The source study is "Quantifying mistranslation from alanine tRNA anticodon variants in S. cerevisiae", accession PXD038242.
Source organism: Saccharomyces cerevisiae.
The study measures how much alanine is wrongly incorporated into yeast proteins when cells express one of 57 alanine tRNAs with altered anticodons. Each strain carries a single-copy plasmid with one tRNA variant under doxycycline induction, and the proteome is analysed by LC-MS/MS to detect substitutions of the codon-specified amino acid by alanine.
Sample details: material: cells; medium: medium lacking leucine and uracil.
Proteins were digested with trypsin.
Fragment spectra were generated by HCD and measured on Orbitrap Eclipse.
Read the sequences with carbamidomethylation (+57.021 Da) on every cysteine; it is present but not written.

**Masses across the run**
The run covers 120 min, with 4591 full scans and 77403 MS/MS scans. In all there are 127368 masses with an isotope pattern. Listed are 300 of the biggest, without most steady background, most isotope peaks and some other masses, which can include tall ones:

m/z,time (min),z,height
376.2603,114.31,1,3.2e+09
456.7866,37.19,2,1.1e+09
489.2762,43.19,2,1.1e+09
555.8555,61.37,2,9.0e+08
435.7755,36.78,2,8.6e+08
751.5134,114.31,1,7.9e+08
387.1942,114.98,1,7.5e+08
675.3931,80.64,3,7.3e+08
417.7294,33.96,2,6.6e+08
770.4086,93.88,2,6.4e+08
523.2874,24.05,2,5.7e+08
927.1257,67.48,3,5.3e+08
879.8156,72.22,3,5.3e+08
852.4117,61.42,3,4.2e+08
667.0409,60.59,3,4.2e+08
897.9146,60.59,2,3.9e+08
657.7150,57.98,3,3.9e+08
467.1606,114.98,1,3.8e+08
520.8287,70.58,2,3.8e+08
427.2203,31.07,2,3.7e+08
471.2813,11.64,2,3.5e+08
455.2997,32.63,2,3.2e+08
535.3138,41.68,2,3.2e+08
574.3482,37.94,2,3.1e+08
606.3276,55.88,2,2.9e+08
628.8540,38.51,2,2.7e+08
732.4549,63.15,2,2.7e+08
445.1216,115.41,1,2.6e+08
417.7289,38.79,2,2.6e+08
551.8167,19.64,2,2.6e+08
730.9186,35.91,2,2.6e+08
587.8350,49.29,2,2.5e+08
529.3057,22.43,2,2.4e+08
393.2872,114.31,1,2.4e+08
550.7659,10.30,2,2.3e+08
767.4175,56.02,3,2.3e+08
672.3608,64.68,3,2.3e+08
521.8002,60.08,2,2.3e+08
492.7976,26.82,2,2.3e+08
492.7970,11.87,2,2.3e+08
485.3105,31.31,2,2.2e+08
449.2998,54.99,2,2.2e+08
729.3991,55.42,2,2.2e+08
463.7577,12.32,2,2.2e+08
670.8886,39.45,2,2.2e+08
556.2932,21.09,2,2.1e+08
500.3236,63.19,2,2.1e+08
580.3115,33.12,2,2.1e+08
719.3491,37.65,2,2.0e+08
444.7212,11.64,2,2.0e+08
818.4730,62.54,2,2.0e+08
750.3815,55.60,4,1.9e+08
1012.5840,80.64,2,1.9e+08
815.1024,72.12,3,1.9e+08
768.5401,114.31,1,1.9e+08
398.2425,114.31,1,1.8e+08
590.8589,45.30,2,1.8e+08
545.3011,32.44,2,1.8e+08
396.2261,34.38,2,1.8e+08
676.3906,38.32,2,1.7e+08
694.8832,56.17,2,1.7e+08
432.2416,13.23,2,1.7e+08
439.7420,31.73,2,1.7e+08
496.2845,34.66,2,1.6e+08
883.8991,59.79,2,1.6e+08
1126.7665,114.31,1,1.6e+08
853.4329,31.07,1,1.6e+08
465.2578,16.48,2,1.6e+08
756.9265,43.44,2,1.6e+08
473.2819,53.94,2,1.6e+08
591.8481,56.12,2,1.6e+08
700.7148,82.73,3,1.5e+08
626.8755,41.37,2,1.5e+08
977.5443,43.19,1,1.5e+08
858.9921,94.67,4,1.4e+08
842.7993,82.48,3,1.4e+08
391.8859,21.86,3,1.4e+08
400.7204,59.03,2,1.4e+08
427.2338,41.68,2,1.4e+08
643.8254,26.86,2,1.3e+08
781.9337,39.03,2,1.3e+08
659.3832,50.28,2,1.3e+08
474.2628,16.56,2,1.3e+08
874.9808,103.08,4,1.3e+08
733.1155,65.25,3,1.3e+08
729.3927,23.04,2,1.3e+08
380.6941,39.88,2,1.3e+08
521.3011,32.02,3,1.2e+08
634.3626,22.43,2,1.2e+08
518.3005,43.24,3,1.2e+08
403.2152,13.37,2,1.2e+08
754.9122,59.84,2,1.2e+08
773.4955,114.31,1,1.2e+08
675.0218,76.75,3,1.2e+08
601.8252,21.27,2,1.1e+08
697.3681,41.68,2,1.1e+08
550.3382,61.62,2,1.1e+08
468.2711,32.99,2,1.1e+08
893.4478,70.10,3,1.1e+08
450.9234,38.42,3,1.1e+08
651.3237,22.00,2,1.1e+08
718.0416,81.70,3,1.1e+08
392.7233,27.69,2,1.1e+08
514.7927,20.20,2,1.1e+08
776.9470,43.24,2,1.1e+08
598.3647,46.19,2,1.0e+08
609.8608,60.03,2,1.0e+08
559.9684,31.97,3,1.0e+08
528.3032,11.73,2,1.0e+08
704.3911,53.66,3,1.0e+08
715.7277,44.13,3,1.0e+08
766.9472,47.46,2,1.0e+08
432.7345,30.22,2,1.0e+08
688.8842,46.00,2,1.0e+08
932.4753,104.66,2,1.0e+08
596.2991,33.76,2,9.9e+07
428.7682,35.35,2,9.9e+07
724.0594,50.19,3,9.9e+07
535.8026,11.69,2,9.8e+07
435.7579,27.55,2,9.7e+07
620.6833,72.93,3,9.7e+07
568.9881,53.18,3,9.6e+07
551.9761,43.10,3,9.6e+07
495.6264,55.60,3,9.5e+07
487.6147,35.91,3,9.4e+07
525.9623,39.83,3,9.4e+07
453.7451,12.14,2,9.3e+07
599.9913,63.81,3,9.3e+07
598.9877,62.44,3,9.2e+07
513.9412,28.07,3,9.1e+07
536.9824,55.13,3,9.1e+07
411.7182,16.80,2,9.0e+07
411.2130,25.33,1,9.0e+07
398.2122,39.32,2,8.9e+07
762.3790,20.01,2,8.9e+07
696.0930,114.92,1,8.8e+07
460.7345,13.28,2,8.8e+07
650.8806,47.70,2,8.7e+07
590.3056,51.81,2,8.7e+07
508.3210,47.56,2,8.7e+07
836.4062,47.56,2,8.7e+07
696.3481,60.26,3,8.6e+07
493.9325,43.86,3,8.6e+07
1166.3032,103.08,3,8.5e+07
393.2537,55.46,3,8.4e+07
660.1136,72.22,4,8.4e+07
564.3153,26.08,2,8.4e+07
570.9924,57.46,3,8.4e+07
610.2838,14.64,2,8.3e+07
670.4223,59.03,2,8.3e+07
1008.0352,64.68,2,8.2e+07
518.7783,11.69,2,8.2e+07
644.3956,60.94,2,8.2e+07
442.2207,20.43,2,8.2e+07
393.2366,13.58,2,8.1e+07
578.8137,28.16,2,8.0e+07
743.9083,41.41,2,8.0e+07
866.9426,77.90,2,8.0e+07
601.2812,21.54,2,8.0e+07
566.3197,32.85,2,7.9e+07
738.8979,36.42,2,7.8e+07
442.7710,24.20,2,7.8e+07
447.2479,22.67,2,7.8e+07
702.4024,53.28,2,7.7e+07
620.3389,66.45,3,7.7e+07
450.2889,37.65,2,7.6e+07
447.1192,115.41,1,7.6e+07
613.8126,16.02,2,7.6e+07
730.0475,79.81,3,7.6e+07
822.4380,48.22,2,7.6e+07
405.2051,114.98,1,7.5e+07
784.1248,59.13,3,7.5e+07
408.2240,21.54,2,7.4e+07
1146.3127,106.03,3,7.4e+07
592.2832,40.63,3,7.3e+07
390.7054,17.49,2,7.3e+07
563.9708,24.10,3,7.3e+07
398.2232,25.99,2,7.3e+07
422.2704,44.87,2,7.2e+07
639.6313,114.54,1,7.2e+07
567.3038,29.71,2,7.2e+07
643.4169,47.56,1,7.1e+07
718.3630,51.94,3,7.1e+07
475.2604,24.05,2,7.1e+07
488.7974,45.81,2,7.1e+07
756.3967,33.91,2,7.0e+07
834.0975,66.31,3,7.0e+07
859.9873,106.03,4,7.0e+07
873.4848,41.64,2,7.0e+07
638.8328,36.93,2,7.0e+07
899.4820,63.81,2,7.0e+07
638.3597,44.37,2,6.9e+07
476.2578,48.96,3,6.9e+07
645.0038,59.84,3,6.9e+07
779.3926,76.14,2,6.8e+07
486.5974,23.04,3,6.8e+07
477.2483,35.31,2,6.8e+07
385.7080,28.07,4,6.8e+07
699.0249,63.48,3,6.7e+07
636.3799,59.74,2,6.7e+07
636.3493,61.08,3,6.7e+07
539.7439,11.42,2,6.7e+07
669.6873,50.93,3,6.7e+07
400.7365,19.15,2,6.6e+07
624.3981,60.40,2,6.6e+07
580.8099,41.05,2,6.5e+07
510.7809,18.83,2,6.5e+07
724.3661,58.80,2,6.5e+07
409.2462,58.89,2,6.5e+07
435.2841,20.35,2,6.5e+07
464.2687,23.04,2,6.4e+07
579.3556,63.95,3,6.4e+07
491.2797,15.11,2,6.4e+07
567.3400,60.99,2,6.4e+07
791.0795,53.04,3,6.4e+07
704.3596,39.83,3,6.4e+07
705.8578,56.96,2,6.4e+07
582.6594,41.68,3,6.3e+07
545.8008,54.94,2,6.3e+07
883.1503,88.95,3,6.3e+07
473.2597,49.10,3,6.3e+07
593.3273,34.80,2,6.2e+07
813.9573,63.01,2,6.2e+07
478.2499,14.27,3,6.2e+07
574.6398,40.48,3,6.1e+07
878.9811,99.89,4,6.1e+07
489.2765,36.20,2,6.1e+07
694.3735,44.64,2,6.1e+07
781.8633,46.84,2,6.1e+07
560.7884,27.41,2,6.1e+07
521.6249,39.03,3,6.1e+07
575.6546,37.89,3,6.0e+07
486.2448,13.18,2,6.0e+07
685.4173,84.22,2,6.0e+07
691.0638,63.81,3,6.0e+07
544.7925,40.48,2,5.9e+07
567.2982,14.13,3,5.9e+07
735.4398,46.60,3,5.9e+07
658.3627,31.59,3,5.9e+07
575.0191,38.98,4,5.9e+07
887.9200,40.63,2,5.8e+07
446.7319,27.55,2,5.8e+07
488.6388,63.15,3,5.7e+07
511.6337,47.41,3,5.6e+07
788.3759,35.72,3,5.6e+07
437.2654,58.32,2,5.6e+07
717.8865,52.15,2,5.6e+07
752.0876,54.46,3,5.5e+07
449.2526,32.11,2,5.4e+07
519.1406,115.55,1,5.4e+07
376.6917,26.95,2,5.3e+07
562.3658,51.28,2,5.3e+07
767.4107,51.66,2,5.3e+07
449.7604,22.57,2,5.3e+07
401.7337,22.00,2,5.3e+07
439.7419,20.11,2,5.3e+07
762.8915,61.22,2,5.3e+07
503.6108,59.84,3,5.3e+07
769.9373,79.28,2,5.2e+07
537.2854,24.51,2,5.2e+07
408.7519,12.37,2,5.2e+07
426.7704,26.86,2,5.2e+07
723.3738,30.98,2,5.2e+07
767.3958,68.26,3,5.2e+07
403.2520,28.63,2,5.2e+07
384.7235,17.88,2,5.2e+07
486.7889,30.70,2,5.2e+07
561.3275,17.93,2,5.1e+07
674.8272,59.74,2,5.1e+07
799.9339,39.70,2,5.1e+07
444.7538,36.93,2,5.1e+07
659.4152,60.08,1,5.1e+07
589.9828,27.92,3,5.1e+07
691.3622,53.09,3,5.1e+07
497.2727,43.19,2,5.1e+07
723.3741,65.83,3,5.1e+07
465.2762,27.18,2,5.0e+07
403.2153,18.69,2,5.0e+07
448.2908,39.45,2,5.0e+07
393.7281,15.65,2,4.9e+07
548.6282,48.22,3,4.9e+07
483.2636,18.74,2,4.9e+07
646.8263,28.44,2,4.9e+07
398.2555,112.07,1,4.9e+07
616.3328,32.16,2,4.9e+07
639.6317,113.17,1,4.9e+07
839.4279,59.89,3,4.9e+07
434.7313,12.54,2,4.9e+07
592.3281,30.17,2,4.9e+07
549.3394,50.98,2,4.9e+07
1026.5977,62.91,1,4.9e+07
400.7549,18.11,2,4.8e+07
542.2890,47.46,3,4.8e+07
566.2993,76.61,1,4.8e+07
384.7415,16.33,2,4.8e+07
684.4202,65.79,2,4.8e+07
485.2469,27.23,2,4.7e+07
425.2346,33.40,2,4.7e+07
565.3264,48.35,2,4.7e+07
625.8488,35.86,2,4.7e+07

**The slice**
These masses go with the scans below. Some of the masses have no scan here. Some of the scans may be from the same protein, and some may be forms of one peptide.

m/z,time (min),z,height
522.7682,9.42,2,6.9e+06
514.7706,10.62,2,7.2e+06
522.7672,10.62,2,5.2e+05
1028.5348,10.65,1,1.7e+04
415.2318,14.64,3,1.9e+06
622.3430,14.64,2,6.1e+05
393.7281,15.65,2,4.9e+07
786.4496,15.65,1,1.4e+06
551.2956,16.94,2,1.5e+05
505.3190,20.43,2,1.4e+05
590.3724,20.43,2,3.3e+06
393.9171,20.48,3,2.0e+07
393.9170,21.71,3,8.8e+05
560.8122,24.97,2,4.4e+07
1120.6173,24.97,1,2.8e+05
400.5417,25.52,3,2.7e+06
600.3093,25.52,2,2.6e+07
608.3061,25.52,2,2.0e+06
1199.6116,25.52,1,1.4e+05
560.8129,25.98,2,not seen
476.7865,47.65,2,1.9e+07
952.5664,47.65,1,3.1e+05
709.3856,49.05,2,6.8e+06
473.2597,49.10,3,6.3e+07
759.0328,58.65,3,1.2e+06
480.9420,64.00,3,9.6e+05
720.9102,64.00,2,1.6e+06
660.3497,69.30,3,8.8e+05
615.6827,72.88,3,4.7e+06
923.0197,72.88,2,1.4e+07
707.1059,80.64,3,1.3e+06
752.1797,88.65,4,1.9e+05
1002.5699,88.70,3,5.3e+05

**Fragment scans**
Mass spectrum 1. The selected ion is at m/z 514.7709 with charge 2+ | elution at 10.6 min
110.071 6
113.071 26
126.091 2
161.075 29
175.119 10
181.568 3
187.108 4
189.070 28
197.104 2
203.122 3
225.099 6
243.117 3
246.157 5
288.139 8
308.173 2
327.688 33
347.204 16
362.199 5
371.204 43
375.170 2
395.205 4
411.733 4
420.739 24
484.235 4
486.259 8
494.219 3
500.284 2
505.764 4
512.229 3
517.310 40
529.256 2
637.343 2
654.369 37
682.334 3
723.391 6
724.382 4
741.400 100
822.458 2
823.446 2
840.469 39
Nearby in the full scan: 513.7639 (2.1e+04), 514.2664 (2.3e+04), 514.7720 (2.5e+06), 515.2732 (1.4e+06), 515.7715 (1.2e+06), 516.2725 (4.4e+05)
Explained peaks: [(741.400, "y6"), (371.204, "y6^2"), (517.310, "y4"), (840.469, "y7"), (654.369, "y5"), (327.688, "y5^2"), (161.075, "a2"), (189.070, "b2"), (420.739, "y7^2"), (347.204, "y3"), (175.119, "y1"), (288.139, "b3"), (486.259, "y8^2"), (225.099, "int(SH)"), (723.391, "y6-18"), (110.071, "imm H"), (246.157, "y2"), (362.199, "y6-18^2"), (395.205, "int(SHK(+42.01))"), (187.108, "int(VS)"), (411.733, "y7-18^2"), (505.764, "parent-18^2"), (484.235, "a5"), (512.229, "b5"), (682.334, "b6"), (494.219, "b5-18"), (375.170, "b4"), (308.173, "int(HK(+42.01))"), (197.104, "int(SH-28)"), (126.091, "imm K(ac)-17"), (637.343, "y5-17"), (822.458, "y7-18"), (500.284, "y4-17"), (823.446, "y7-17")]
Sequence: GMVSHK(+42.01)TAR
Estimated probability: 99%

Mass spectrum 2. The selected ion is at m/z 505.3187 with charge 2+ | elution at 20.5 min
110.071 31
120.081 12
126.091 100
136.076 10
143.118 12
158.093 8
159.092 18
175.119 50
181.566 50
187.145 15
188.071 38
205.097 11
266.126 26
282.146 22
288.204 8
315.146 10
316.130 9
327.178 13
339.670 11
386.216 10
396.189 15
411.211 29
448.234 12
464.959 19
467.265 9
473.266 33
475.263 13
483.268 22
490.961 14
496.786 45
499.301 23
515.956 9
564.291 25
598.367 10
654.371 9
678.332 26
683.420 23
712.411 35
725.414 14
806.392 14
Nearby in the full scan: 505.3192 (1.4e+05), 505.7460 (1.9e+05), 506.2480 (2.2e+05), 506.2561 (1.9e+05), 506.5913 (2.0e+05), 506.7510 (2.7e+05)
Explained peaks: [(126.091, "imm K(ac)-17"), (175.119, "y1"), (683.420, "y5"), (143.118, "a2"), (158.093, "y1-17"), (288.204, "y2")]
Sequence: AVRPQK(+42.01)LR
Estimated probability: 65%

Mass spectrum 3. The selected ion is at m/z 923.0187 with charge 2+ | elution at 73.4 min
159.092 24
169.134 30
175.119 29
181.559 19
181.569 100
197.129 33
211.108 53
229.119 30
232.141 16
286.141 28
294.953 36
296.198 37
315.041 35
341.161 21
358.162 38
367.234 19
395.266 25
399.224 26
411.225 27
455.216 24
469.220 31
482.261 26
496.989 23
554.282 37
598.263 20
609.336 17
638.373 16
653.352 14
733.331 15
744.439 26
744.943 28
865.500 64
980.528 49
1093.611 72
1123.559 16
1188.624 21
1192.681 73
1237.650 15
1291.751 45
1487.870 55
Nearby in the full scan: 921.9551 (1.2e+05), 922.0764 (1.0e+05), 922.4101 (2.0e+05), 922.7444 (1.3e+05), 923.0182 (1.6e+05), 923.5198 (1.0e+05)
Explained peaks: [(1192.681, "y11"), (1093.611, "y10"), (865.500, "b8"), (1487.870, "y14"), (211.108, "b2-18"), (980.528, "b9"), (1291.751, "y12"), (358.162, "b3"), (296.198, "int(PVV)"), (554.282, "b5"), (197.129, "int(PV)"), (229.119, "b2"), (169.134, "int(PV-28)"), (175.119, "y1"), (744.943, "y14^2+i"), (286.141, "int(IDG)"), (744.439, "y14^2"), (395.266, "int(PVVV)"), (455.216, "b4"), (232.141, "y2"), (638.373, "y6"), (653.352, "b6")]
Sequence: (+42.01)-SVEPVVVIDGK(+42.01)GHLVGR
Estimated probability: 99%

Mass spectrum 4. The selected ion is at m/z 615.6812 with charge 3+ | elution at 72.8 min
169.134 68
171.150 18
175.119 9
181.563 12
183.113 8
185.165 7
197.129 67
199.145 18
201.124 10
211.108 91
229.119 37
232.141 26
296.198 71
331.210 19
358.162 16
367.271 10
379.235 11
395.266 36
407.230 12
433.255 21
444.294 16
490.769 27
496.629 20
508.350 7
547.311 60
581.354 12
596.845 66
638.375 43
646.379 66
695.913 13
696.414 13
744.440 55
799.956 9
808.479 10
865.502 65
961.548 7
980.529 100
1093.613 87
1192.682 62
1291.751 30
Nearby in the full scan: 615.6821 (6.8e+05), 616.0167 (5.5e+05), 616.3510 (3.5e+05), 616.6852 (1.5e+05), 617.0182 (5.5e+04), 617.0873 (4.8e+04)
The same neutral mass as scan 3, in a different charge state. Recurring here: scan 3's b9, y1, y2, y6, y10, y11, y12 and y14^2.
Explained peaks: [(980.529, "b9"), (211.108, "b2-18"), (1093.613, "y10"), (296.198, "int(PVV)"), (169.134, "int(PV-28)"), (197.129, "int(PV)"), (596.845, "y11^2"), (646.379, "y12^2"), (865.502, "b8"), (1192.682, "y11"), (547.311, "y10^2"), (744.440, "y14^2"), (638.375, "y6"), (229.119, "b2"), (395.266, "int(PVVV)"), (1291.751, "y12"), (490.769, "y9^2"), (232.141, "y2"), (433.255, "y8^2"), (496.629, "y14^3"), (331.210, "y3"), (171.150, "int(VV-28)"), (199.145, "int(VV)"), (358.162, "b3"), (444.294, "y4"), (696.414, "y13^2+i"), (695.913, "y13^2"), (581.354, "y5"), (201.124, "a2"), (808.479, "y7"), (175.119, "y1"), (799.956, "y15-18^2"), (508.350, "int(PVVVI)")]
Sequence: (+42.01)-SVEPVVVIDGK(+42.01)GHLVGR
Estimated probability: 99%

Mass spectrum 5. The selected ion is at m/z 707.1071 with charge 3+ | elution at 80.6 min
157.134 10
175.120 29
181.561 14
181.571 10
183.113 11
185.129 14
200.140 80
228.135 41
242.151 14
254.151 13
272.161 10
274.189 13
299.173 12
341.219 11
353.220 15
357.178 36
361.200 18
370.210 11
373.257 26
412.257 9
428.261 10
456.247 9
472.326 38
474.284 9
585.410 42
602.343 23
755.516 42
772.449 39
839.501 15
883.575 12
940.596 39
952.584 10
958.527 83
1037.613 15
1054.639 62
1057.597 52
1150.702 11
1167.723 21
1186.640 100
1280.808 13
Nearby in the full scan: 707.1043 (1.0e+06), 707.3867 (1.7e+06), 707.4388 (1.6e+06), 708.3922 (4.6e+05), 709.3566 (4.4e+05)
Explained peaks: [(200.140, "int(LN-28)"), (1054.639, "y9"), (585.410, "y5"), (755.516, "y6"), (228.135, "int(LN)"), (940.596, "y8"), (472.326, "y4"), (175.120, "y1"), (373.257, "y3"), (1167.723, "y10"), (353.220, "b4-18"), (839.501, "b8"), (1037.613, "y9-17"), (242.151, "int(AK(+42.01))"), (185.129, "b2"), (274.189, "y2"), (1280.808, "y11"), (254.151, "b3-18"), (299.173, "int(K(+42.01)Q)"), (883.575, "y7"), (370.210, "int(AK(+42.01)Q)"), (341.219, "int(VAK(+42.01))"), (1150.702, "y10-17"), (157.134, "a2"), (952.584, "b9"), (272.161, "b3"), (412.257, "int(K(+42.01)QL)")]
Sequence: LASVVAK(+42.01)QLLNGQK(+42.01)IVVVR
Estimated probability: 90%

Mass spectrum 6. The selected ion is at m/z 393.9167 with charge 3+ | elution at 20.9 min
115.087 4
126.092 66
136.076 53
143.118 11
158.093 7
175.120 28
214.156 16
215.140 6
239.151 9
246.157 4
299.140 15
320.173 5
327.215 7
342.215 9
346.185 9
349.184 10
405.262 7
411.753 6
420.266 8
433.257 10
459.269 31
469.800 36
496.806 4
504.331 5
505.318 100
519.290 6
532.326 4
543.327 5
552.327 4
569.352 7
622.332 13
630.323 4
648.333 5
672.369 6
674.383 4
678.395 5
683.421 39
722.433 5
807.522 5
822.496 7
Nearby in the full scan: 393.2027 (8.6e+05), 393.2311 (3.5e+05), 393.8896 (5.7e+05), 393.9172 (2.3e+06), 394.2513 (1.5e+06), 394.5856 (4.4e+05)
Explained peaks: [(505.318, "y8^2"), (126.092, "imm K(ac)-17"), (683.421, "y5"), (469.800, "y7^2"), (175.120, "y1"), (214.156, "a2"), (143.118, "a1"), (342.215, "y5^2"), (420.266, "y6^2"), (327.215, "int(AVR)"), (158.093, "y1-17"), (822.496, "y6-17"), (411.753, "y6-17^2"), (722.433, "b6"), (496.806, "y8-17^2"), (552.327, "int(RPQK(+42.01))")]
Sequence: K(+42.01)AVRPQK(+42.01)LR
Estimated probability: 90%

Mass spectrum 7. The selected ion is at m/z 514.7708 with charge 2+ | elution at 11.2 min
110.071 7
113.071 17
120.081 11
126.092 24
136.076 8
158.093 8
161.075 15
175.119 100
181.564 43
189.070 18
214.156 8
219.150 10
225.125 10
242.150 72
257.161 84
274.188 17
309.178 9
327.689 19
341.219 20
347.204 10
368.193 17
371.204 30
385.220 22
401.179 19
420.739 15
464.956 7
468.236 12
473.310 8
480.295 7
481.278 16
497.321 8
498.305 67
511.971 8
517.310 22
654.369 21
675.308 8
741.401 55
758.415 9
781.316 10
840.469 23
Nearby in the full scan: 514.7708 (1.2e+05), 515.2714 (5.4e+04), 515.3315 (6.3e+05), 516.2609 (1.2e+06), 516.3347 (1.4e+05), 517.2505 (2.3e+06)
The same precursor as scan 1. The peaks in common include that scan's y3, y4, y5, y5^2, y6, y6^2, y7 and y7^2.
Explained peaks: [(175.119, "y1"), (741.401, "y6"), (371.204, "y6^2"), (126.092, "imm K(ac)-17"), (840.469, "y7"), (517.310, "y4"), (654.369, "y5"), (327.689, "y5^2"), (189.070, "b2"), (161.075, "a2"), (420.739, "y7^2"), (347.204, "y3"), (158.093, "y1-17"), (110.071, "imm H")]
Sequence: GMVSHK(+42.01)TAR
Estimated probability: 99%

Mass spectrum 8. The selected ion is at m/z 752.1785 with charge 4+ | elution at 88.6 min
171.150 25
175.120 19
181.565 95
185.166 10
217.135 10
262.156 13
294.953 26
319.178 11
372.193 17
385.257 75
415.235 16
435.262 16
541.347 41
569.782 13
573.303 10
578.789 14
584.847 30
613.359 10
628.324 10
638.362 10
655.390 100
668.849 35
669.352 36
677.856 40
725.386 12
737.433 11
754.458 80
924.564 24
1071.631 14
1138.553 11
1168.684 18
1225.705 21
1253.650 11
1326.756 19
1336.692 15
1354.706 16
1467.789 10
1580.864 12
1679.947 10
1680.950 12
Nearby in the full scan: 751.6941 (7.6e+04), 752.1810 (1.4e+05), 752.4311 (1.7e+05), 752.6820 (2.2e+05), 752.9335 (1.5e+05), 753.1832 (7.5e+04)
Explained peaks: [(655.390, "y6"), (754.458, "y7"), (385.257, "y3"), (541.347, "y5"), (677.856, "b11^2"), (669.352, "b11-18^2+i"), (668.849, "b11-18^2"), (584.847, "y10^2"), (171.150, "a2"), (924.564, "y8"), (1225.705, "y11"), (175.120, "y1"), (1326.756, "y12"), (1168.684, "y10"), (1354.706, "b11"), (415.235, "int(PFK(+42.01))"), (1336.692, "b11-18"), (1071.631, "y9"), (725.386, "b12-18^2"), (1580.864, "b13"), (1680.950, "b14+i"), (1253.650, "b10"), (737.433, "y7-17"), (1679.947, "b14"), (638.362, "y6-17"), (1467.789, "b12"), (613.359, "y11^2")]
Sequence: VVYLK(+42.01)HLEDNTLLVTGPFK(+42.01)VNGVPLR
Estimated probability: 80%

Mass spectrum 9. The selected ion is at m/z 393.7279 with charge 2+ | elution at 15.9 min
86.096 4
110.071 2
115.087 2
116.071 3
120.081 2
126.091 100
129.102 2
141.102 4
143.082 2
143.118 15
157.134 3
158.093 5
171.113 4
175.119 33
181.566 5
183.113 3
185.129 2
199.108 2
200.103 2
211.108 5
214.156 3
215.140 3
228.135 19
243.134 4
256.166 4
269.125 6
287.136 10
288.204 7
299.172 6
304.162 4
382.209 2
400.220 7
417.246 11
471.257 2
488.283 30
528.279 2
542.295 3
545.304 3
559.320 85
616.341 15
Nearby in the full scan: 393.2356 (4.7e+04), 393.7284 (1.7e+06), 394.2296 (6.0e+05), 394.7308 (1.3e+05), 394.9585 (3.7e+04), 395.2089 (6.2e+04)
Explained peaks: [(126.091, "imm K(ac)-17"), (559.320, "y5"), (175.119, "y1"), (488.283, "y4"), (228.135, "b2"), (143.118, "imm K(ac)"), (417.246, "y3"), (287.136, "y2-17"), (400.220, "y3-17"), (299.172, "b3"), (211.108, "b2-17"), (158.093, "y1-17"), (243.134, "int(LE)"), (86.096, "imm L/I"), (256.166, "int(AAL)"), (304.162, "y2"), (542.295, "y5-17"), (157.134, "int(AL-28)"), (215.140, "int(LE-28)"), (471.257, "y4-17"), (143.082, "int(AA)"), (185.129, "int(AL)"), (115.087, "int(AA-28)")]
Sequence: GK(+42.01)AALER
Estimated probability: 90%

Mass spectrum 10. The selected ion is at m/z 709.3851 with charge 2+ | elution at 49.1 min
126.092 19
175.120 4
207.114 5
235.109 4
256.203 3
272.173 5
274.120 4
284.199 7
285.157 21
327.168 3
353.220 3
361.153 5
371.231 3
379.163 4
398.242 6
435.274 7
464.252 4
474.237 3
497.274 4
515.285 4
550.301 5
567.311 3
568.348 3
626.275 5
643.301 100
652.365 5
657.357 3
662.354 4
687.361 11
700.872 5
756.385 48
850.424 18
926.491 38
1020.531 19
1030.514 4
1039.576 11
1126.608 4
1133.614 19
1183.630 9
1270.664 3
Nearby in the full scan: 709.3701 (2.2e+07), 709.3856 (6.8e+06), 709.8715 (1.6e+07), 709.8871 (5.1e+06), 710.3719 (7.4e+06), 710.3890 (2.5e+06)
Explained peaks: [(285.157, "b2"), (1020.531, "y7"), (126.092, "imm K(ac)-17"), (1133.614, "y8"), (850.424, "y6"), (687.361, "y5"), (435.274, "y3"), (398.242, "b3"), (550.301, "y4"), (700.872, "parent-17^2"), (652.365, "y9^2"), (175.120, "y1"), (567.311, "y8^2"), (568.348, "b4")]
Sequence: NK(+42.01)LK(+42.01)YHDFLR
Estimated probability: 90%

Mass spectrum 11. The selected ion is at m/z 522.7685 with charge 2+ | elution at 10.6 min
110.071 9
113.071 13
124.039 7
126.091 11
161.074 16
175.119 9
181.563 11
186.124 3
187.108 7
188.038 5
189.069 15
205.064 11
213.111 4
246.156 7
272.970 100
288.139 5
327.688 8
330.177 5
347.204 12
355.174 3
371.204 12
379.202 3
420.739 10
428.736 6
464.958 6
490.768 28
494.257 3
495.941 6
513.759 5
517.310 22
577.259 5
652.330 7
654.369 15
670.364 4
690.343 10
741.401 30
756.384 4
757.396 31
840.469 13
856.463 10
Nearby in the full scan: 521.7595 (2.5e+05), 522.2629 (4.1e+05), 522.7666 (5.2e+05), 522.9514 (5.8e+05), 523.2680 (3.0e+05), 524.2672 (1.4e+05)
Compared with scan 1, the neutral mass is about 16.00 Da heavier. Shared peaks include that scan's y3, y4, y5, y5^2, y6, y6^2, y7 and y7^2. Shifted by that mass, divided by the ion's charge: scan 1's b2 to 205.064, y8^2 to 494.257.
Explained peaks: [(741.401, "y6"), (490.768, "parent-64^2"), (517.310, "y4"), (654.369, "y5"), (840.469, "y7"), (347.204, "y3"), (371.204, "y6^2"), (126.091, "imm K(ac)-17"), (205.064, "b2"), (420.739, "y7^2"), (175.119, "y1"), (110.071, "imm H"), (327.688, "y5^2"), (246.156, "y2"), (513.759, "parent-18^2"), (330.177, "y3-17"), (494.257, "y8^2")]
Sequence: GM(+15.99)VSHK(+42.01)TAR
Estimated probability: 99%

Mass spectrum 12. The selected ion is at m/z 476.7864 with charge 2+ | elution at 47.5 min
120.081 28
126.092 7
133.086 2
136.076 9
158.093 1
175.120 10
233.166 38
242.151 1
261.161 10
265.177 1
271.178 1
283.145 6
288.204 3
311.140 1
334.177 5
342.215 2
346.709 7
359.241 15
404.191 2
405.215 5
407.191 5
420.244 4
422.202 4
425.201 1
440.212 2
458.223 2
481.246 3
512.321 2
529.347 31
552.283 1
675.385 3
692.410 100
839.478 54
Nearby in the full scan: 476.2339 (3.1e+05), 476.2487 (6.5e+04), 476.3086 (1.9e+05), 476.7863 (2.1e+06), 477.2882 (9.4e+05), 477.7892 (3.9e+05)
Explained peaks: [(692.410, "y5"), (839.478, "y6"), (233.166, "a2"), (529.347, "y4"), (120.081, "imm F"), (359.241, "y3"), (261.161, "b2"), (175.120, "y1"), (136.076, "imm Y"), (346.709, "y5^2"), (126.092, "imm K(ac)-17"), (283.145, "int(FY-28)"), (334.177, "int(YK(+42.01))"), (405.215, "int(YK(+42.01)A)"), (420.244, "y6^2"), (288.204, "y2"), (481.246, "int(FYK(+42.01))"), (675.385, "y5-17"), (342.215, "y3-17"), (512.321, "y4-17"), (242.151, "int(K(+42.01)A)"), (552.283, "int(FYK(+42.01)A)"), (271.178, "y2-17"), (158.093, "y1-17"), (265.177, "y4^2"), (311.140, "int(FY)")]
Sequence: IFYK(+42.01)ALR
Estimated probability: 99%

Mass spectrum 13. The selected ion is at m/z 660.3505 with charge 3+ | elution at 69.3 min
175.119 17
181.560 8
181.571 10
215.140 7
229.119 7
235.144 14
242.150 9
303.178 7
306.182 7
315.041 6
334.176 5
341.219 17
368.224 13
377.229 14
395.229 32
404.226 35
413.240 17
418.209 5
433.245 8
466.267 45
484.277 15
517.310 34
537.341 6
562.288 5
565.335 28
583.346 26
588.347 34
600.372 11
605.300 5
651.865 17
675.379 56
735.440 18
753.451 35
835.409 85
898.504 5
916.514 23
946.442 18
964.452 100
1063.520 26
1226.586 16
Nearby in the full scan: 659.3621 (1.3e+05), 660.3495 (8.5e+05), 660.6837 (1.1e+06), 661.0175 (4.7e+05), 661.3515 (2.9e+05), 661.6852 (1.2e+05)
Explained peaks: [(964.452, "y8"), (835.409, "y7"), (675.379, "y6"), (466.267, "b4-18"), (404.226, "y3"), (753.451, "b6"), (517.310, "y4"), (588.347, "y5"), (395.229, "b3-18"), (565.335, "b5-18"), (1063.520, "y9"), (583.346, "b5"), (916.514, "b7"), (946.442, "y8-18"), (735.440, "b6-18"), (175.119, "y1"), (413.240, "b3"), (341.219, "int(K(+42.01)AV)"), (1226.586, "y10"), (484.277, "b4"), (377.229, "b6^2"), (368.224, "b6-18^2"), (242.150, "int(K(+42.01)A)"), (433.245, "int(VK(+42.01)Y)"), (215.140, "a2"), (306.182, "int(K(+42.01)Y-28)"), (229.119, "int(VE)"), (303.178, "y2"), (418.209, "y7^2"), (334.176, "int(K(+42.01)Y)"), (562.288, "int(K(+42.01)YVE)"), (898.504, "b7-18")]
Sequence: ELK(+42.01)AVK(+42.01)YVECSALTQR
Estimated probability: 75%

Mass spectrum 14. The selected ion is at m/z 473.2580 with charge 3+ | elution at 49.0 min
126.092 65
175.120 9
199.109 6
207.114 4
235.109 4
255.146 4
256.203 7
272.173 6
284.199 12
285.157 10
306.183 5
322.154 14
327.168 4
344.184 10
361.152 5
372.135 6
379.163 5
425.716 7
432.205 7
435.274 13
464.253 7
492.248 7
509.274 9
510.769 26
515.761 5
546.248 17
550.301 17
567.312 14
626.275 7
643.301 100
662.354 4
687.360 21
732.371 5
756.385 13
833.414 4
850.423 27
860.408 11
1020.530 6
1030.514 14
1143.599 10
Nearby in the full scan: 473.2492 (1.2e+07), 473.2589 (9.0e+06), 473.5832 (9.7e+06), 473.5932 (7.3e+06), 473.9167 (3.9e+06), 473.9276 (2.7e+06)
The same neutral mass as scan 10, at another charge and at about the same time. The peaks in common include that scan's b2, y1, y3, y4, y5, y6, y7 and y8^2.
Explained peaks: [(126.092, "imm K(ac)-17"), (850.423, "y6"), (510.769, "y7^2"), (687.360, "y5"), (550.301, "y4"), (567.312, "y8^2"), (435.274, "y3"), (344.184, "y5^2"), (285.157, "b2"), (175.120, "y1"), (425.716, "y6^2"), (492.248, "b7^2"), (1020.530, "y7")]
Sequence: NK(+42.01)LK(+42.01)YHDFLR
Estimated probability: 90%

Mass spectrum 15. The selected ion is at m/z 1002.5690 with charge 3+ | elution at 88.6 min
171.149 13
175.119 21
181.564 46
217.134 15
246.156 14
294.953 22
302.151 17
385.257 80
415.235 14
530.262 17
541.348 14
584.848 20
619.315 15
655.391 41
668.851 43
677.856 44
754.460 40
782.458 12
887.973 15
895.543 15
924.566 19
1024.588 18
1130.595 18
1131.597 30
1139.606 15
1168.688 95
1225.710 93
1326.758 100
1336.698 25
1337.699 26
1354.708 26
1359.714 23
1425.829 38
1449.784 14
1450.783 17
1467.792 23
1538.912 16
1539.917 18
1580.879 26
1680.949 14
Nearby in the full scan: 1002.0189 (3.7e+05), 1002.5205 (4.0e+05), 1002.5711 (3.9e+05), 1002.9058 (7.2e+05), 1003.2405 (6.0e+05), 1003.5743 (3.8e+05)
Explained peaks: [(1326.758, "y12"), (1168.688, "y10"), (1225.710, "y11"), (385.257, "y3"), (677.856, "b11^2"), (668.851, "b11-18^2"), (655.391, "y6"), (754.460, "y7"), (1425.829, "y13"), (1354.708, "b11"), (1580.879, "b13"), (1337.699, "b11-18+i"), (1336.698, "b11-18"), (1467.792, "b12"), (175.119, "y1"), (584.848, "y10^2"), (924.566, "y8"), (1539.917, "y14+i"), (1024.588, "b8"), (1450.783, "b12-18+i"), (302.151, "int(GPF)"), (1538.912, "y14"), (1139.606, "b9"), (895.543, "b7"), (415.235, "int(PFK(+42.01))"), (541.348, "y5"), (1449.784, "b12-18"), (171.149, "a2"), (782.458, "b6")]
Sequence: VVYLK(+42.01)HLEDNTLLVTGPFK(+42.01)VNGVPLR
Estimated probability: 90%

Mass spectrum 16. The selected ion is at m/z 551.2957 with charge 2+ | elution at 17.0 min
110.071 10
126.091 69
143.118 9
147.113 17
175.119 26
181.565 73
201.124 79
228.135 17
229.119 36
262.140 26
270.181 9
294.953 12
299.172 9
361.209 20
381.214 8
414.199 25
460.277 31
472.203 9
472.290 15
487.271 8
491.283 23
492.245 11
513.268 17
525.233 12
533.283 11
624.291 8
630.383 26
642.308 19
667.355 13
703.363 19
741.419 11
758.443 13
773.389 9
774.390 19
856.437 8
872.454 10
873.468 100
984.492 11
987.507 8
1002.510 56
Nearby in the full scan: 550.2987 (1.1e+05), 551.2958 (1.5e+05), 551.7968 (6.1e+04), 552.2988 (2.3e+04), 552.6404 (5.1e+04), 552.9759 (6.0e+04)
Explained peaks: [(873.468, "y7"), (201.124, "a2"), (126.091, "imm K(ac)-17"), (1002.510, "y8"), (229.119, "b2"), (460.277, "y4"), (630.383, "y5"), (262.140, "y2"), (414.199, "int(DQK(+42.01))"), (361.209, "y3"), (642.308, "b5"), (147.113, "y1"), (513.268, "int(DQK(+42.01)V)"), (758.443, "y6"), (741.419, "y6-17"), (984.492, "y8-18"), (270.181, "int(K(+42.01)V)"), (472.203, "b4"), (299.172, "int(QK(+42.01))"), (143.118, "imm K(ac)"), (856.437, "y7-17")]
Sequence: VEDQK(+42.01)VVDK
Estimated probability: 99%

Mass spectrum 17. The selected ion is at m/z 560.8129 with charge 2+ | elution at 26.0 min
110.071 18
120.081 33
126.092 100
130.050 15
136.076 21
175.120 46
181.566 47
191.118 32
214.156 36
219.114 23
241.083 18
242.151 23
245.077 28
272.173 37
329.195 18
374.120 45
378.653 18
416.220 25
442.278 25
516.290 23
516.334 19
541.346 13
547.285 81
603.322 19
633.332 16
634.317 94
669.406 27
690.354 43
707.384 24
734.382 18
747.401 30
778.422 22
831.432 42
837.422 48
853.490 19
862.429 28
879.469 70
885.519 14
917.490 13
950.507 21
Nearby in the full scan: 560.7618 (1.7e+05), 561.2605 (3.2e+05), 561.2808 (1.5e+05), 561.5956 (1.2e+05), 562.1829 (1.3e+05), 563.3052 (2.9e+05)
Explained peaks: [(126.092, "imm K(ac)-17"), (879.469, "y7"), (175.120, "y1"), (690.354, "y5-17"), (214.156, "a2"), (120.081, "imm F"), (707.384, "y5"), (242.151, "b2"), (778.422, "y6"), (950.507, "y8")]
Sequence: K(+42.01)ATAFNK(+42.01)TR
Estimated probability: 90%

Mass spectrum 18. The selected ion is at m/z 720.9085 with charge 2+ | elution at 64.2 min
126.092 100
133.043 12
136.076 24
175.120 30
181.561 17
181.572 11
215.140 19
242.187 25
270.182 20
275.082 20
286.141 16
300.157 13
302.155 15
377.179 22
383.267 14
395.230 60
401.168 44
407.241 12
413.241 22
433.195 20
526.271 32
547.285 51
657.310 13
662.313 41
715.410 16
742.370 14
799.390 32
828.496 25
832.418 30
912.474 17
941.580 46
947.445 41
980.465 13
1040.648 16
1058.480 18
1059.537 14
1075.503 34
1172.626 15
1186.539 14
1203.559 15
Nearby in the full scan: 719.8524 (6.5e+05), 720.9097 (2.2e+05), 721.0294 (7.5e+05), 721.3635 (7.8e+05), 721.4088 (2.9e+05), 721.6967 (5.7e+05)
Explained peaks: [(126.092, "imm K(ac)-17"), (941.580, "y7"), (401.168, "b3"), (175.120, "y1"), (828.496, "y6"), (1040.648, "y8"), (715.410, "y5")]
Sequence: DDK(+42.01)VIIEK(+42.01)LQR
Estimated probability: 90%

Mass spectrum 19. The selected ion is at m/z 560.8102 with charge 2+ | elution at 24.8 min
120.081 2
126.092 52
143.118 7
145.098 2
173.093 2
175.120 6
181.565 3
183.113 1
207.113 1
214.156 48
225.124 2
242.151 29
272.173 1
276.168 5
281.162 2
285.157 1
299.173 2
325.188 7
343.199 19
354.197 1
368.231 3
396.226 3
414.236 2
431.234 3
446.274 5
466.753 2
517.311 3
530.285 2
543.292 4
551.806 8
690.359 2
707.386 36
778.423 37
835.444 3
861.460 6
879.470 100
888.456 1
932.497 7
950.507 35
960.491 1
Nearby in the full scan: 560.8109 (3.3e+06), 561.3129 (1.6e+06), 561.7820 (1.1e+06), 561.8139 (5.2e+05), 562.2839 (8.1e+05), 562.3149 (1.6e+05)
Same precursor as scan 17. Recurring here: scan 17's b2, y1, y5, y6, y7 and y8.
Explained peaks: [(879.470, "y7"), (126.092, "imm K(ac)-17"), (214.156, "a2"), (778.423, "y6"), (707.386, "y5"), (950.507, "y8"), (242.151, "b2"), (343.199, "b3"), (551.806, "parent-18^2"), (143.118, "a1"), (325.188, "b3-18"), (932.497, "y8-18"), (861.460, "y7-18"), (175.120, "y1"), (446.274, "y3"), (276.168, "y2"), (543.292, "b5-18"), (396.226, "b4-18"), (431.234, "y7-18^2"), (225.124, "b2-17"), (173.093, "int(AT)"), (466.753, "y8-18^2"), (414.236, "b4"), (145.098, "int(AT-28)"), (690.359, "y5-17"), (120.081, "imm F"), (354.197, "y5^2"), (285.157, "int(NK(+42.01))")]
Sequence: K(+42.01)ATAFNK(+42.01)TR
Estimated probability: 90%

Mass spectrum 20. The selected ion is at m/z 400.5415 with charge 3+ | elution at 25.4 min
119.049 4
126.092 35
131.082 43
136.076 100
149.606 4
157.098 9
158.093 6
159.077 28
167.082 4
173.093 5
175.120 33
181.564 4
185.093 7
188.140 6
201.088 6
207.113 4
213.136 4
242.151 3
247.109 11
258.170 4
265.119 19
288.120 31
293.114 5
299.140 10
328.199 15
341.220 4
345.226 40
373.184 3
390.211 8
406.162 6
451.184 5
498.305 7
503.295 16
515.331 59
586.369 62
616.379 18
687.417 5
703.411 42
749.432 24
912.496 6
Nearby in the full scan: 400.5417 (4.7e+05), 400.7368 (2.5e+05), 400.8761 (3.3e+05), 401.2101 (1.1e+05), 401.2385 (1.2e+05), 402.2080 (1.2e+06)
Explained peaks: [(136.076, "imm Y"), (586.369, "y4"), (515.331, "y3"), (131.082, "a2"), (345.226, "y2"), (126.092, "imm K(ac)-17"), (175.120, "y1"), (288.120, "b3"), (159.077, "b2"), (749.432, "y5"), (265.119, "int(EY-28)"), (328.199, "y2-17"), (498.305, "y3-17"), (201.088, "int(AE)"), (912.496, "y6"), (158.093, "y1-17"), (293.114, "int(EY)"), (173.093, "int(AE-28)"), (451.184, "b4"), (341.220, "int(K(+42.01)K(+42.01))"), (258.170, "y3^2"), (242.151, "int(AK(+42.01))")]
Sequence: SAEYYAK(+42.01)K(+42.01)R
Estimated probability: 90%

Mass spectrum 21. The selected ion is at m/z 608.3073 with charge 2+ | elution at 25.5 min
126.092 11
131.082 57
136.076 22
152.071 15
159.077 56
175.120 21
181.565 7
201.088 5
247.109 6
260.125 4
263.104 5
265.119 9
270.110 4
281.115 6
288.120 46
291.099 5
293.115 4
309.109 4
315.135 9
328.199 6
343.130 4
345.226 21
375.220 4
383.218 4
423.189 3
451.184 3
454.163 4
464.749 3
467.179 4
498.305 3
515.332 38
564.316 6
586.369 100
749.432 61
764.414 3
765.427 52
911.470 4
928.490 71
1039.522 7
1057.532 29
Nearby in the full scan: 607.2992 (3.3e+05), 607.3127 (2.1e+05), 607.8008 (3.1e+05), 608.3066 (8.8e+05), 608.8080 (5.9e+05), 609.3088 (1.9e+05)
Compared with scan 20, the neutral mass is about 16.00 Da heavier. Recurring here: that scan's b2, b3, b4 and y1. Moved by the same mass: that scan's y5 to 765.427, y6 to 928.490.
Explained peaks: [(928.490, "y6"), (131.082, "a2"), (159.077, "b2"), (765.427, "y5"), (288.120, "b3"), (1057.532, "y7"), (136.076, "imm Y"), (175.120, "y1"), (265.119, "int(EY-28)"), (1039.522, "y7-18"), (201.088, "int(AE)"), (383.218, "y5^2"), (293.115, "int(EY)"), (260.125, "a3"), (270.110, "b3-18"), (911.470, "y6-17"), (464.749, "y6^2"), (451.184, "b4"), (423.189, "a4")]
Sequence: SAEYYAKK(+100.02)R
Estimated probability: 50%
Other possibilities: SAEYYAK(+100.02)KR, probability 40%
The fragments leave the site open.

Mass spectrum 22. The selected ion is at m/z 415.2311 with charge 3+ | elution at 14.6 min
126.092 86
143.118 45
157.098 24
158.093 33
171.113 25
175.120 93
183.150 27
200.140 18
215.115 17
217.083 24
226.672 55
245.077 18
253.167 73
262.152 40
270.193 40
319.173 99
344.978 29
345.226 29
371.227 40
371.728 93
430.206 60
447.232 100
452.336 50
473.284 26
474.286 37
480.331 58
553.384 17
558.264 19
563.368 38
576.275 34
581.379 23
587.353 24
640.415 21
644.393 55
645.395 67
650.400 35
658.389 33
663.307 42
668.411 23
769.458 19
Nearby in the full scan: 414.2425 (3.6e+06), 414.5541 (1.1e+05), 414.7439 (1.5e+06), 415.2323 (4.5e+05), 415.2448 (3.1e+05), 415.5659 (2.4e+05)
Explained peaks: [(447.232, "y4"), (319.173, "y3"), (175.120, "y1"), (253.167, "b2-17"), (430.206, "y4-17"), (480.331, "b4"), (452.336, "a4"), (663.307, "y6"), (262.152, "y2"), (270.193, "b2"), (563.368, "b5-18"), (650.400, "b6-18"), (576.275, "y5"), (158.093, "y1-17"), (217.083, "int(SE)"), (668.411, "b6"), (581.379, "b5"), (640.415, "a6"), (558.264, "y5-18"), (215.115, "y4-18^2"), (553.384, "a5")]
Sequence: LRPITSEQGSR
Estimated probability: 99%

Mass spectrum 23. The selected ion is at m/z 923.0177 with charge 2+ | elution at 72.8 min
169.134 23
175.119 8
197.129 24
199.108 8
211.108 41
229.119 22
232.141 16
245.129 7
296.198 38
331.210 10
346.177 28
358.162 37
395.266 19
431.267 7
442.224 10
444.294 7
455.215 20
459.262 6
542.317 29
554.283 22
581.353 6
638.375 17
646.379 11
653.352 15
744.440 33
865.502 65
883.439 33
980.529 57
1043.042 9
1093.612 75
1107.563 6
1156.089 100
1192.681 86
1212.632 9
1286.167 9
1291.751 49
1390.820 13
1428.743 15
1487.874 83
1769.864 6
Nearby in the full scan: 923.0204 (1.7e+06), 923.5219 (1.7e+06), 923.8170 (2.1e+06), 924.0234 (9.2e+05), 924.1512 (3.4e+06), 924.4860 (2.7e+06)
Same neutral mass as scan 4, in a different charge state and at about the same time. Recurring here: scan 4's y4, y5, y6, y10, y11, y12, y12^2 and y14^2.
Explained peaks: [(1192.681, "y11"), (1487.874, "y14"), (1093.612, "y10"), (865.502, "b8"), (980.529, "b9"), (1291.751, "y12"), (211.108, "b2-18"), (296.198, "int(PVV)"), (358.162, "b3"), (744.440, "y14^2"), (197.129, "int(PV)"), (169.134, "int(PV-28)"), (229.119, "b2"), (554.283, "b5"), (455.215, "b4"), (395.266, "int(PVVV)"), (638.375, "y6"), (232.141, "y2"), (653.352, "b6"), (1390.820, "y13"), (646.379, "y12^2"), (331.210, "y3"), (175.119, "y1"), (444.294, "y4"), (581.353, "y5")]
Sequence: (+42.01)-SVEPVVVIDGK(+42.01)GHLVGR
Estimated probability: 99%

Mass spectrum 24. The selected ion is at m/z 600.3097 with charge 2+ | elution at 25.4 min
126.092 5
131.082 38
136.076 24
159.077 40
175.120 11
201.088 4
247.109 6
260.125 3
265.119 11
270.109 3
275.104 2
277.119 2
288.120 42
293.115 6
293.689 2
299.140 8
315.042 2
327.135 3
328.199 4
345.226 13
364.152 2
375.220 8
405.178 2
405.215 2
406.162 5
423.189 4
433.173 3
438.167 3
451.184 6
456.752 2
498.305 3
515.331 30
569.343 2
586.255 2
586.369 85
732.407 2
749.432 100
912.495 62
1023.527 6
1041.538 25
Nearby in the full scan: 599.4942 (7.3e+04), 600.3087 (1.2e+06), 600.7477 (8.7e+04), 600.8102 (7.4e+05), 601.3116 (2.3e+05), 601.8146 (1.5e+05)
Same neutral mass as scan 20, at another charge and at about the same time. Shared peaks include that scan's b3, b4, y1, y2, y3, y4, y5 and y6.
Explained peaks: [(749.432, "y5"), (586.369, "y4"), (912.495, "y6"), (288.120, "b3"), (159.077, "b2"), (131.082, "a2"), (515.331, "y3"), (1041.538, "y7"), (136.076, "imm Y"), (345.226, "y2"), (265.119, "int(EY-28)"), (175.120, "y1"), (375.220, "y5^2"), (299.140, "int(YY-28)"), (293.115, "int(EY)"), (451.184, "b4"), (1023.527, "y7-18"), (126.092, "imm K(ac)-17"), (423.189, "a4"), (328.199, "y2-17"), (201.088, "int(AE)"), (327.135, "int(YY)"), (270.109, "b3-18"), (260.125, "a3"), (498.305, "y3-17"), (433.173, "b4-18"), (364.152, "int(AEY)"), (732.407, "y5-17"), (456.752, "y6^2"), (275.104, "int(EY-18)"), (293.689, "y4^2"), (405.215, "int(YAK(+42.01))"), (569.343, "y4-17")]
Sequence: SAEYYAK(+42.01)K(+42.01)R
Estimated probability: 90%

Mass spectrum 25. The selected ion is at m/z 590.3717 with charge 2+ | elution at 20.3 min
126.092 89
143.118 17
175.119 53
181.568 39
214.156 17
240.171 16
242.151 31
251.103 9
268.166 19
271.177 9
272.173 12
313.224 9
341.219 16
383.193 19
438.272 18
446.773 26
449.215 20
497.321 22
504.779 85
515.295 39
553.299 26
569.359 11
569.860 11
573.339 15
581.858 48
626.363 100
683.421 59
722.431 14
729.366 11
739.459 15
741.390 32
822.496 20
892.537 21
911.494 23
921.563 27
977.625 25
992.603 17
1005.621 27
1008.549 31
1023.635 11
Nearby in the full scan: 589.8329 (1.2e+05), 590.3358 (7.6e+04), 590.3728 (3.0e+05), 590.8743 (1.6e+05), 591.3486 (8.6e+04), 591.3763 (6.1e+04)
The same neutral mass as scan 6, at another charge. Shared peaks include scan 6's b6, y1 and y5.
Explained peaks: [(126.092, "imm K(ac)-17"), (683.421, "y5"), (175.119, "y1"), (581.858, "parent-17^2"), (242.151, "b2"), (1005.621, "b8"), (921.563, "y7-17"), (446.773, "b7^2"), (977.625, "a8"), (497.321, "b4"), (892.537, "b7"), (822.496, "y6-17"), (214.156, "a2"), (143.118, "a1"), (992.603, "y8-17"), (341.219, "b3"), (722.431, "b6"), (313.224, "a3"), (271.177, "y2-17")]
Sequence: K(+42.01)AVRPQK(+42.01)LR
Estimated probability: 90%

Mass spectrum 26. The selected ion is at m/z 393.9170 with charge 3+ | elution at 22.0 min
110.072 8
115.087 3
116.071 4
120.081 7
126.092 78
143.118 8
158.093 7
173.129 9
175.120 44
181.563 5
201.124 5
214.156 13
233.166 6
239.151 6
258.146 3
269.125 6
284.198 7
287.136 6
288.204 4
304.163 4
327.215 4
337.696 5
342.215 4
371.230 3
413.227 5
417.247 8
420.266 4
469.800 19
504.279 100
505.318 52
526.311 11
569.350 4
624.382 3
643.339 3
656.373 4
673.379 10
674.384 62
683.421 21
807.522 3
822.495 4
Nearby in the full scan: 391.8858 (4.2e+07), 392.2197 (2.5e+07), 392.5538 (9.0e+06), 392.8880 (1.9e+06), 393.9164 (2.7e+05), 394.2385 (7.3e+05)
The same precursor as scan 6. Recurring here: scan 6's y1, y5, y5^2, y6^2, y7^2 and y8^2.
Explained peaks: [(126.092, "imm K(ac)-17"), (505.318, "y8^2"), (175.120, "y1"), (683.421, "y5"), (469.800, "y7^2"), (214.156, "a2"), (143.118, "a1"), (158.093, "y1-17"), (420.266, "y6^2"), (327.215, "int(AVR)"), (822.495, "y6-17"), (288.204, "y2"), (342.215, "y5^2")]
Sequence: K(+42.01)AVRPQK(+42.01)LR
Estimated probability: 90%

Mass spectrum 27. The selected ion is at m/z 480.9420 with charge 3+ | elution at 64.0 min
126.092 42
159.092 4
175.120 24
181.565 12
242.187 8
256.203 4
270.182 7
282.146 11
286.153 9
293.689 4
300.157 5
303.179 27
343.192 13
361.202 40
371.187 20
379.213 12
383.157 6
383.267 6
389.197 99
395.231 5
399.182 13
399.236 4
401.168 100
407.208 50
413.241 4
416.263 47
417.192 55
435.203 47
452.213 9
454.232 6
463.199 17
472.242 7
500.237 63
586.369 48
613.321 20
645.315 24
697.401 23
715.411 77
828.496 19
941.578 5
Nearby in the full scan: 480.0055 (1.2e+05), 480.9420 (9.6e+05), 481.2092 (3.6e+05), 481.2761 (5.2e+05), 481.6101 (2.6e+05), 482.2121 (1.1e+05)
Same neutral mass as scan 18, in a different charge state and at about the same time. The peaks in common include that scan's b3, y1, y5, y6 and y7.
Explained peaks: [(401.168, "b3"), (715.411, "y5"), (500.237, "b4"), (586.369, "y4"), (416.263, "y3"), (126.092, "imm K(ac)-17"), (303.179, "y2"), (175.120, "y1"), (697.401, "y5-18"), (613.321, "b5"), (828.496, "y6"), (282.146, "int(EK(+42.01)-18)"), (286.153, "y2-17"), (242.187, "int(K(+42.01)V-28)"), (472.242, "a4"), (270.182, "int(K(+42.01)V)"), (383.157, "b3-18"), (383.267, "int(K(+42.01)VI)"), (941.578, "y7"), (300.157, "int(EK(+42.01))"), (395.231, "int(IEK(+42.01)-18)"), (399.236, "y3-17"), (413.241, "int(IEK(+42.01))"), (293.689, "y4^2")]
Sequence: DDK(+42.01)VIIEK(+42.01)LQR
Estimated probability: 90%

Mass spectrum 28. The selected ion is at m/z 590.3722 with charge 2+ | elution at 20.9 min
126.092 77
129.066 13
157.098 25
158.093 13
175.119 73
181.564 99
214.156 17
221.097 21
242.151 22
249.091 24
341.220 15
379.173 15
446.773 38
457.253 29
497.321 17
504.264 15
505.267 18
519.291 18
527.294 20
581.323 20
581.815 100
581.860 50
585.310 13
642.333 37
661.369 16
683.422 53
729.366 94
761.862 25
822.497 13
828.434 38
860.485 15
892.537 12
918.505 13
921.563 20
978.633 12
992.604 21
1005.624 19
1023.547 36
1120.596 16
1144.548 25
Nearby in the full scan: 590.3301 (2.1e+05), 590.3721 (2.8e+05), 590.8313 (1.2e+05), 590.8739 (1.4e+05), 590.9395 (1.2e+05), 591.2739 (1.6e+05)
The same precursor as scan 25. Shared peaks include scan 25's b2, b3, b4, b7, b7^2, b8, y1 and y5.
Explained peaks: [(126.092, "imm K(ac)-17"), (175.119, "y1"), (683.422, "y5"), (581.860, "parent-17^2"), (446.773, "b7^2"), (242.151, "b2"), (992.604, "y8-17"), (921.563, "y7-17"), (1005.624, "b8"), (214.156, "a2"), (497.321, "b4"), (341.220, "b3"), (822.497, "y6-17"), (158.093, "y1-17"), (892.537, "b7")]
Sequence: K(+42.01)AVRPQK(+42.01)LR
Estimated probability: 90%

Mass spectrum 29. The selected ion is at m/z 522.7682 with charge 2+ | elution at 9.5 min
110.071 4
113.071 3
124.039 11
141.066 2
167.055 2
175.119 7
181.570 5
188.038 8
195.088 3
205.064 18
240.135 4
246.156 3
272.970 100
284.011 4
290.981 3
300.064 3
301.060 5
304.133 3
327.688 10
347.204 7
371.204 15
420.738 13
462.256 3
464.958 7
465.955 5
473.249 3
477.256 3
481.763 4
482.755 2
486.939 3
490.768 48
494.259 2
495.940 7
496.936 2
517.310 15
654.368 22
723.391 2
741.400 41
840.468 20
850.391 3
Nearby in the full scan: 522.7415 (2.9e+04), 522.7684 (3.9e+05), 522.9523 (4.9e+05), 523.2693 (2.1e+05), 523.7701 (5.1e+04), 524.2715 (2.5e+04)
Same precursor as scan 11. The peaks in common include that scan's y4, y5, y5^2, y6, y6^2, y7, y7^2 and y8^2.
Explained peaks: [(490.768, "parent-64^2"), (741.400, "y6"), (654.368, "y5"), (840.468, "y7"), (205.064, "b2"), (371.204, "y6^2"), (517.310, "y4"), (420.738, "y7^2"), (327.688, "y5^2"), (175.119, "y1"), (347.204, "y3"), (110.071, "imm H"), (240.135, "b3-64"), (462.256, "y8-64^2"), (246.156, "y2"), (304.133, "b3"), (141.066, "b2-64"), (494.259, "y8^2"), (723.391, "y6-18")]
Sequence: GM(+15.99)VSHK(+42.01)TAR
Estimated probability: 99%

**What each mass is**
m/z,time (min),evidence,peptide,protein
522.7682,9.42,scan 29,GM(+15.99)VSHK(+42.01)TAR,RPL16A (or a close relative)
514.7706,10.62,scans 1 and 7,GMVSHK(+42.01)TAR,RPL16A (or a close relative)
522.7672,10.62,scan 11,GM(+15.99)VSHK(+42.01)TAR,RPL16A (or a close relative)
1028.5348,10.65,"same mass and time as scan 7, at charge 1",GMVSHK(+42.01)TAR,RPL16A (or a close relative)
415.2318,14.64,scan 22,LRPITSEQGSR,CDC42
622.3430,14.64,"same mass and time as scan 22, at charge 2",LRPITSEQGSR,CDC42
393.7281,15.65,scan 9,GK(+42.01)AALER,RPL16A (or a close relative)
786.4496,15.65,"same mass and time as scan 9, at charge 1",GK(+42.01)AALER,RPL16A (or a close relative)
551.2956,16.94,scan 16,VEDQK(+42.01)VVDK,RPL6B (or a close relative)
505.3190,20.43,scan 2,AVRPQK(+42.01)LR (uncertain),"RPL6B, if the peptide is right"
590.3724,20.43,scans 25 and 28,K(+42.01)AVRPQK(+42.01)LR,RPL6B
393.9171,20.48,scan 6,K(+42.01)AVRPQK(+42.01)LR,RPL6B
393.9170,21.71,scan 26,K(+42.01)AVRPQK(+42.01)LR,RPL6B
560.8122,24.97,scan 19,K(+42.01)ATAFNK(+42.01)TR,RPL16A (or a close relative)
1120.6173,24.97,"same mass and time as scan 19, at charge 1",K(+42.01)ATAFNK(+42.01)TR,RPL16A (or a close relative)
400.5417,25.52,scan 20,SAEYYAK(+42.01)K(+42.01)R,RPL16A (or a close relative)
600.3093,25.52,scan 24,SAEYYAK(+42.01)K(+42.01)R,RPL16A (or a close relative)
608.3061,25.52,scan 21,SAEYYAKK(+100.02)R (site uncertain),RPL16A (or a close relative)
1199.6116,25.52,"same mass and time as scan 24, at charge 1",SAEYYAK(+42.01)K(+42.01)R,RPL16A (or a close relative)
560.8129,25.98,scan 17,K(+42.01)ATAFNK(+42.01)TR,RPL16A (or a close relative)
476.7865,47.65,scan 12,IFYK(+42.01)ALR,RPL16A
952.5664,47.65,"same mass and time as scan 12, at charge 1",IFYK(+42.01)ALR,RPL16A
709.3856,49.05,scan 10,NK(+42.01)LK(+42.01)YHDFLR,RPL16A (or a close relative)
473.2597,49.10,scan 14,NK(+42.01)LK(+42.01)YHDFLR,RPL16A (or a close relative)
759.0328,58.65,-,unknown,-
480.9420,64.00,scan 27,DDK(+42.01)VIIEK(+42.01)LQR,CDC42
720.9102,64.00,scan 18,DDK(+42.01)VIIEK(+42.01)LQR,CDC42
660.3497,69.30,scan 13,ELK(+42.01)AVK(+42.01)YVECSALTQR (uncertain),"CDC42, if the peptide is right"
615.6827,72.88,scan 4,(+42.01)-SVEPVVVIDGK(+42.01)GHLVGR,RPL16A
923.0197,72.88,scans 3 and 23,(+42.01)-SVEPVVVIDGK(+42.01)GHLVGR,RPL16A
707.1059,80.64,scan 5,LASVVAK(+42.01)QLLNGQK(+42.01)IVVVR,RPL16A
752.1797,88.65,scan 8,VVYLK(+42.01)HLEDNTLLVTGPFK(+42.01)VNGVPLR (uncertain),"RPL6B, if the peptide is right"
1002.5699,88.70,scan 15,VVYLK(+42.01)HLEDNTLLVTGPFK(+42.01)VNGVPLR,RPL6B

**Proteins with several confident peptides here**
- Scans 1, 3, 4, 5, 7, 9, 10, 11, 12, 14, 17, 19, 20, 21, 23, 24 and 29: 8 peptides of Large ribosomal subunit protein uL13A (RPL16A, P26784). These scans cover residues 2-37, 50-68, 79-101 and 164-172 of its 199 residues. 5 of the peptides could also come from a close relative.
- Scans 6, 15, 16, 25, 26 and 28: 3 peptides of Large ribosomal subunit protein eL6B (RPL6B, P05739). These scans cover residues 23-31, 52-77 and 135-143 of its 176 residues. 1 of the peptides could also come from a close relative. Scans 2 and 8 may belong here too.
- Scans 18, 22 and 27: 2 peptides of Cell division control protein 42 (CDC42, P19073). These scans cover residues 121-131 and 134-144 of its 191 residues. Scan 13 may belong here too.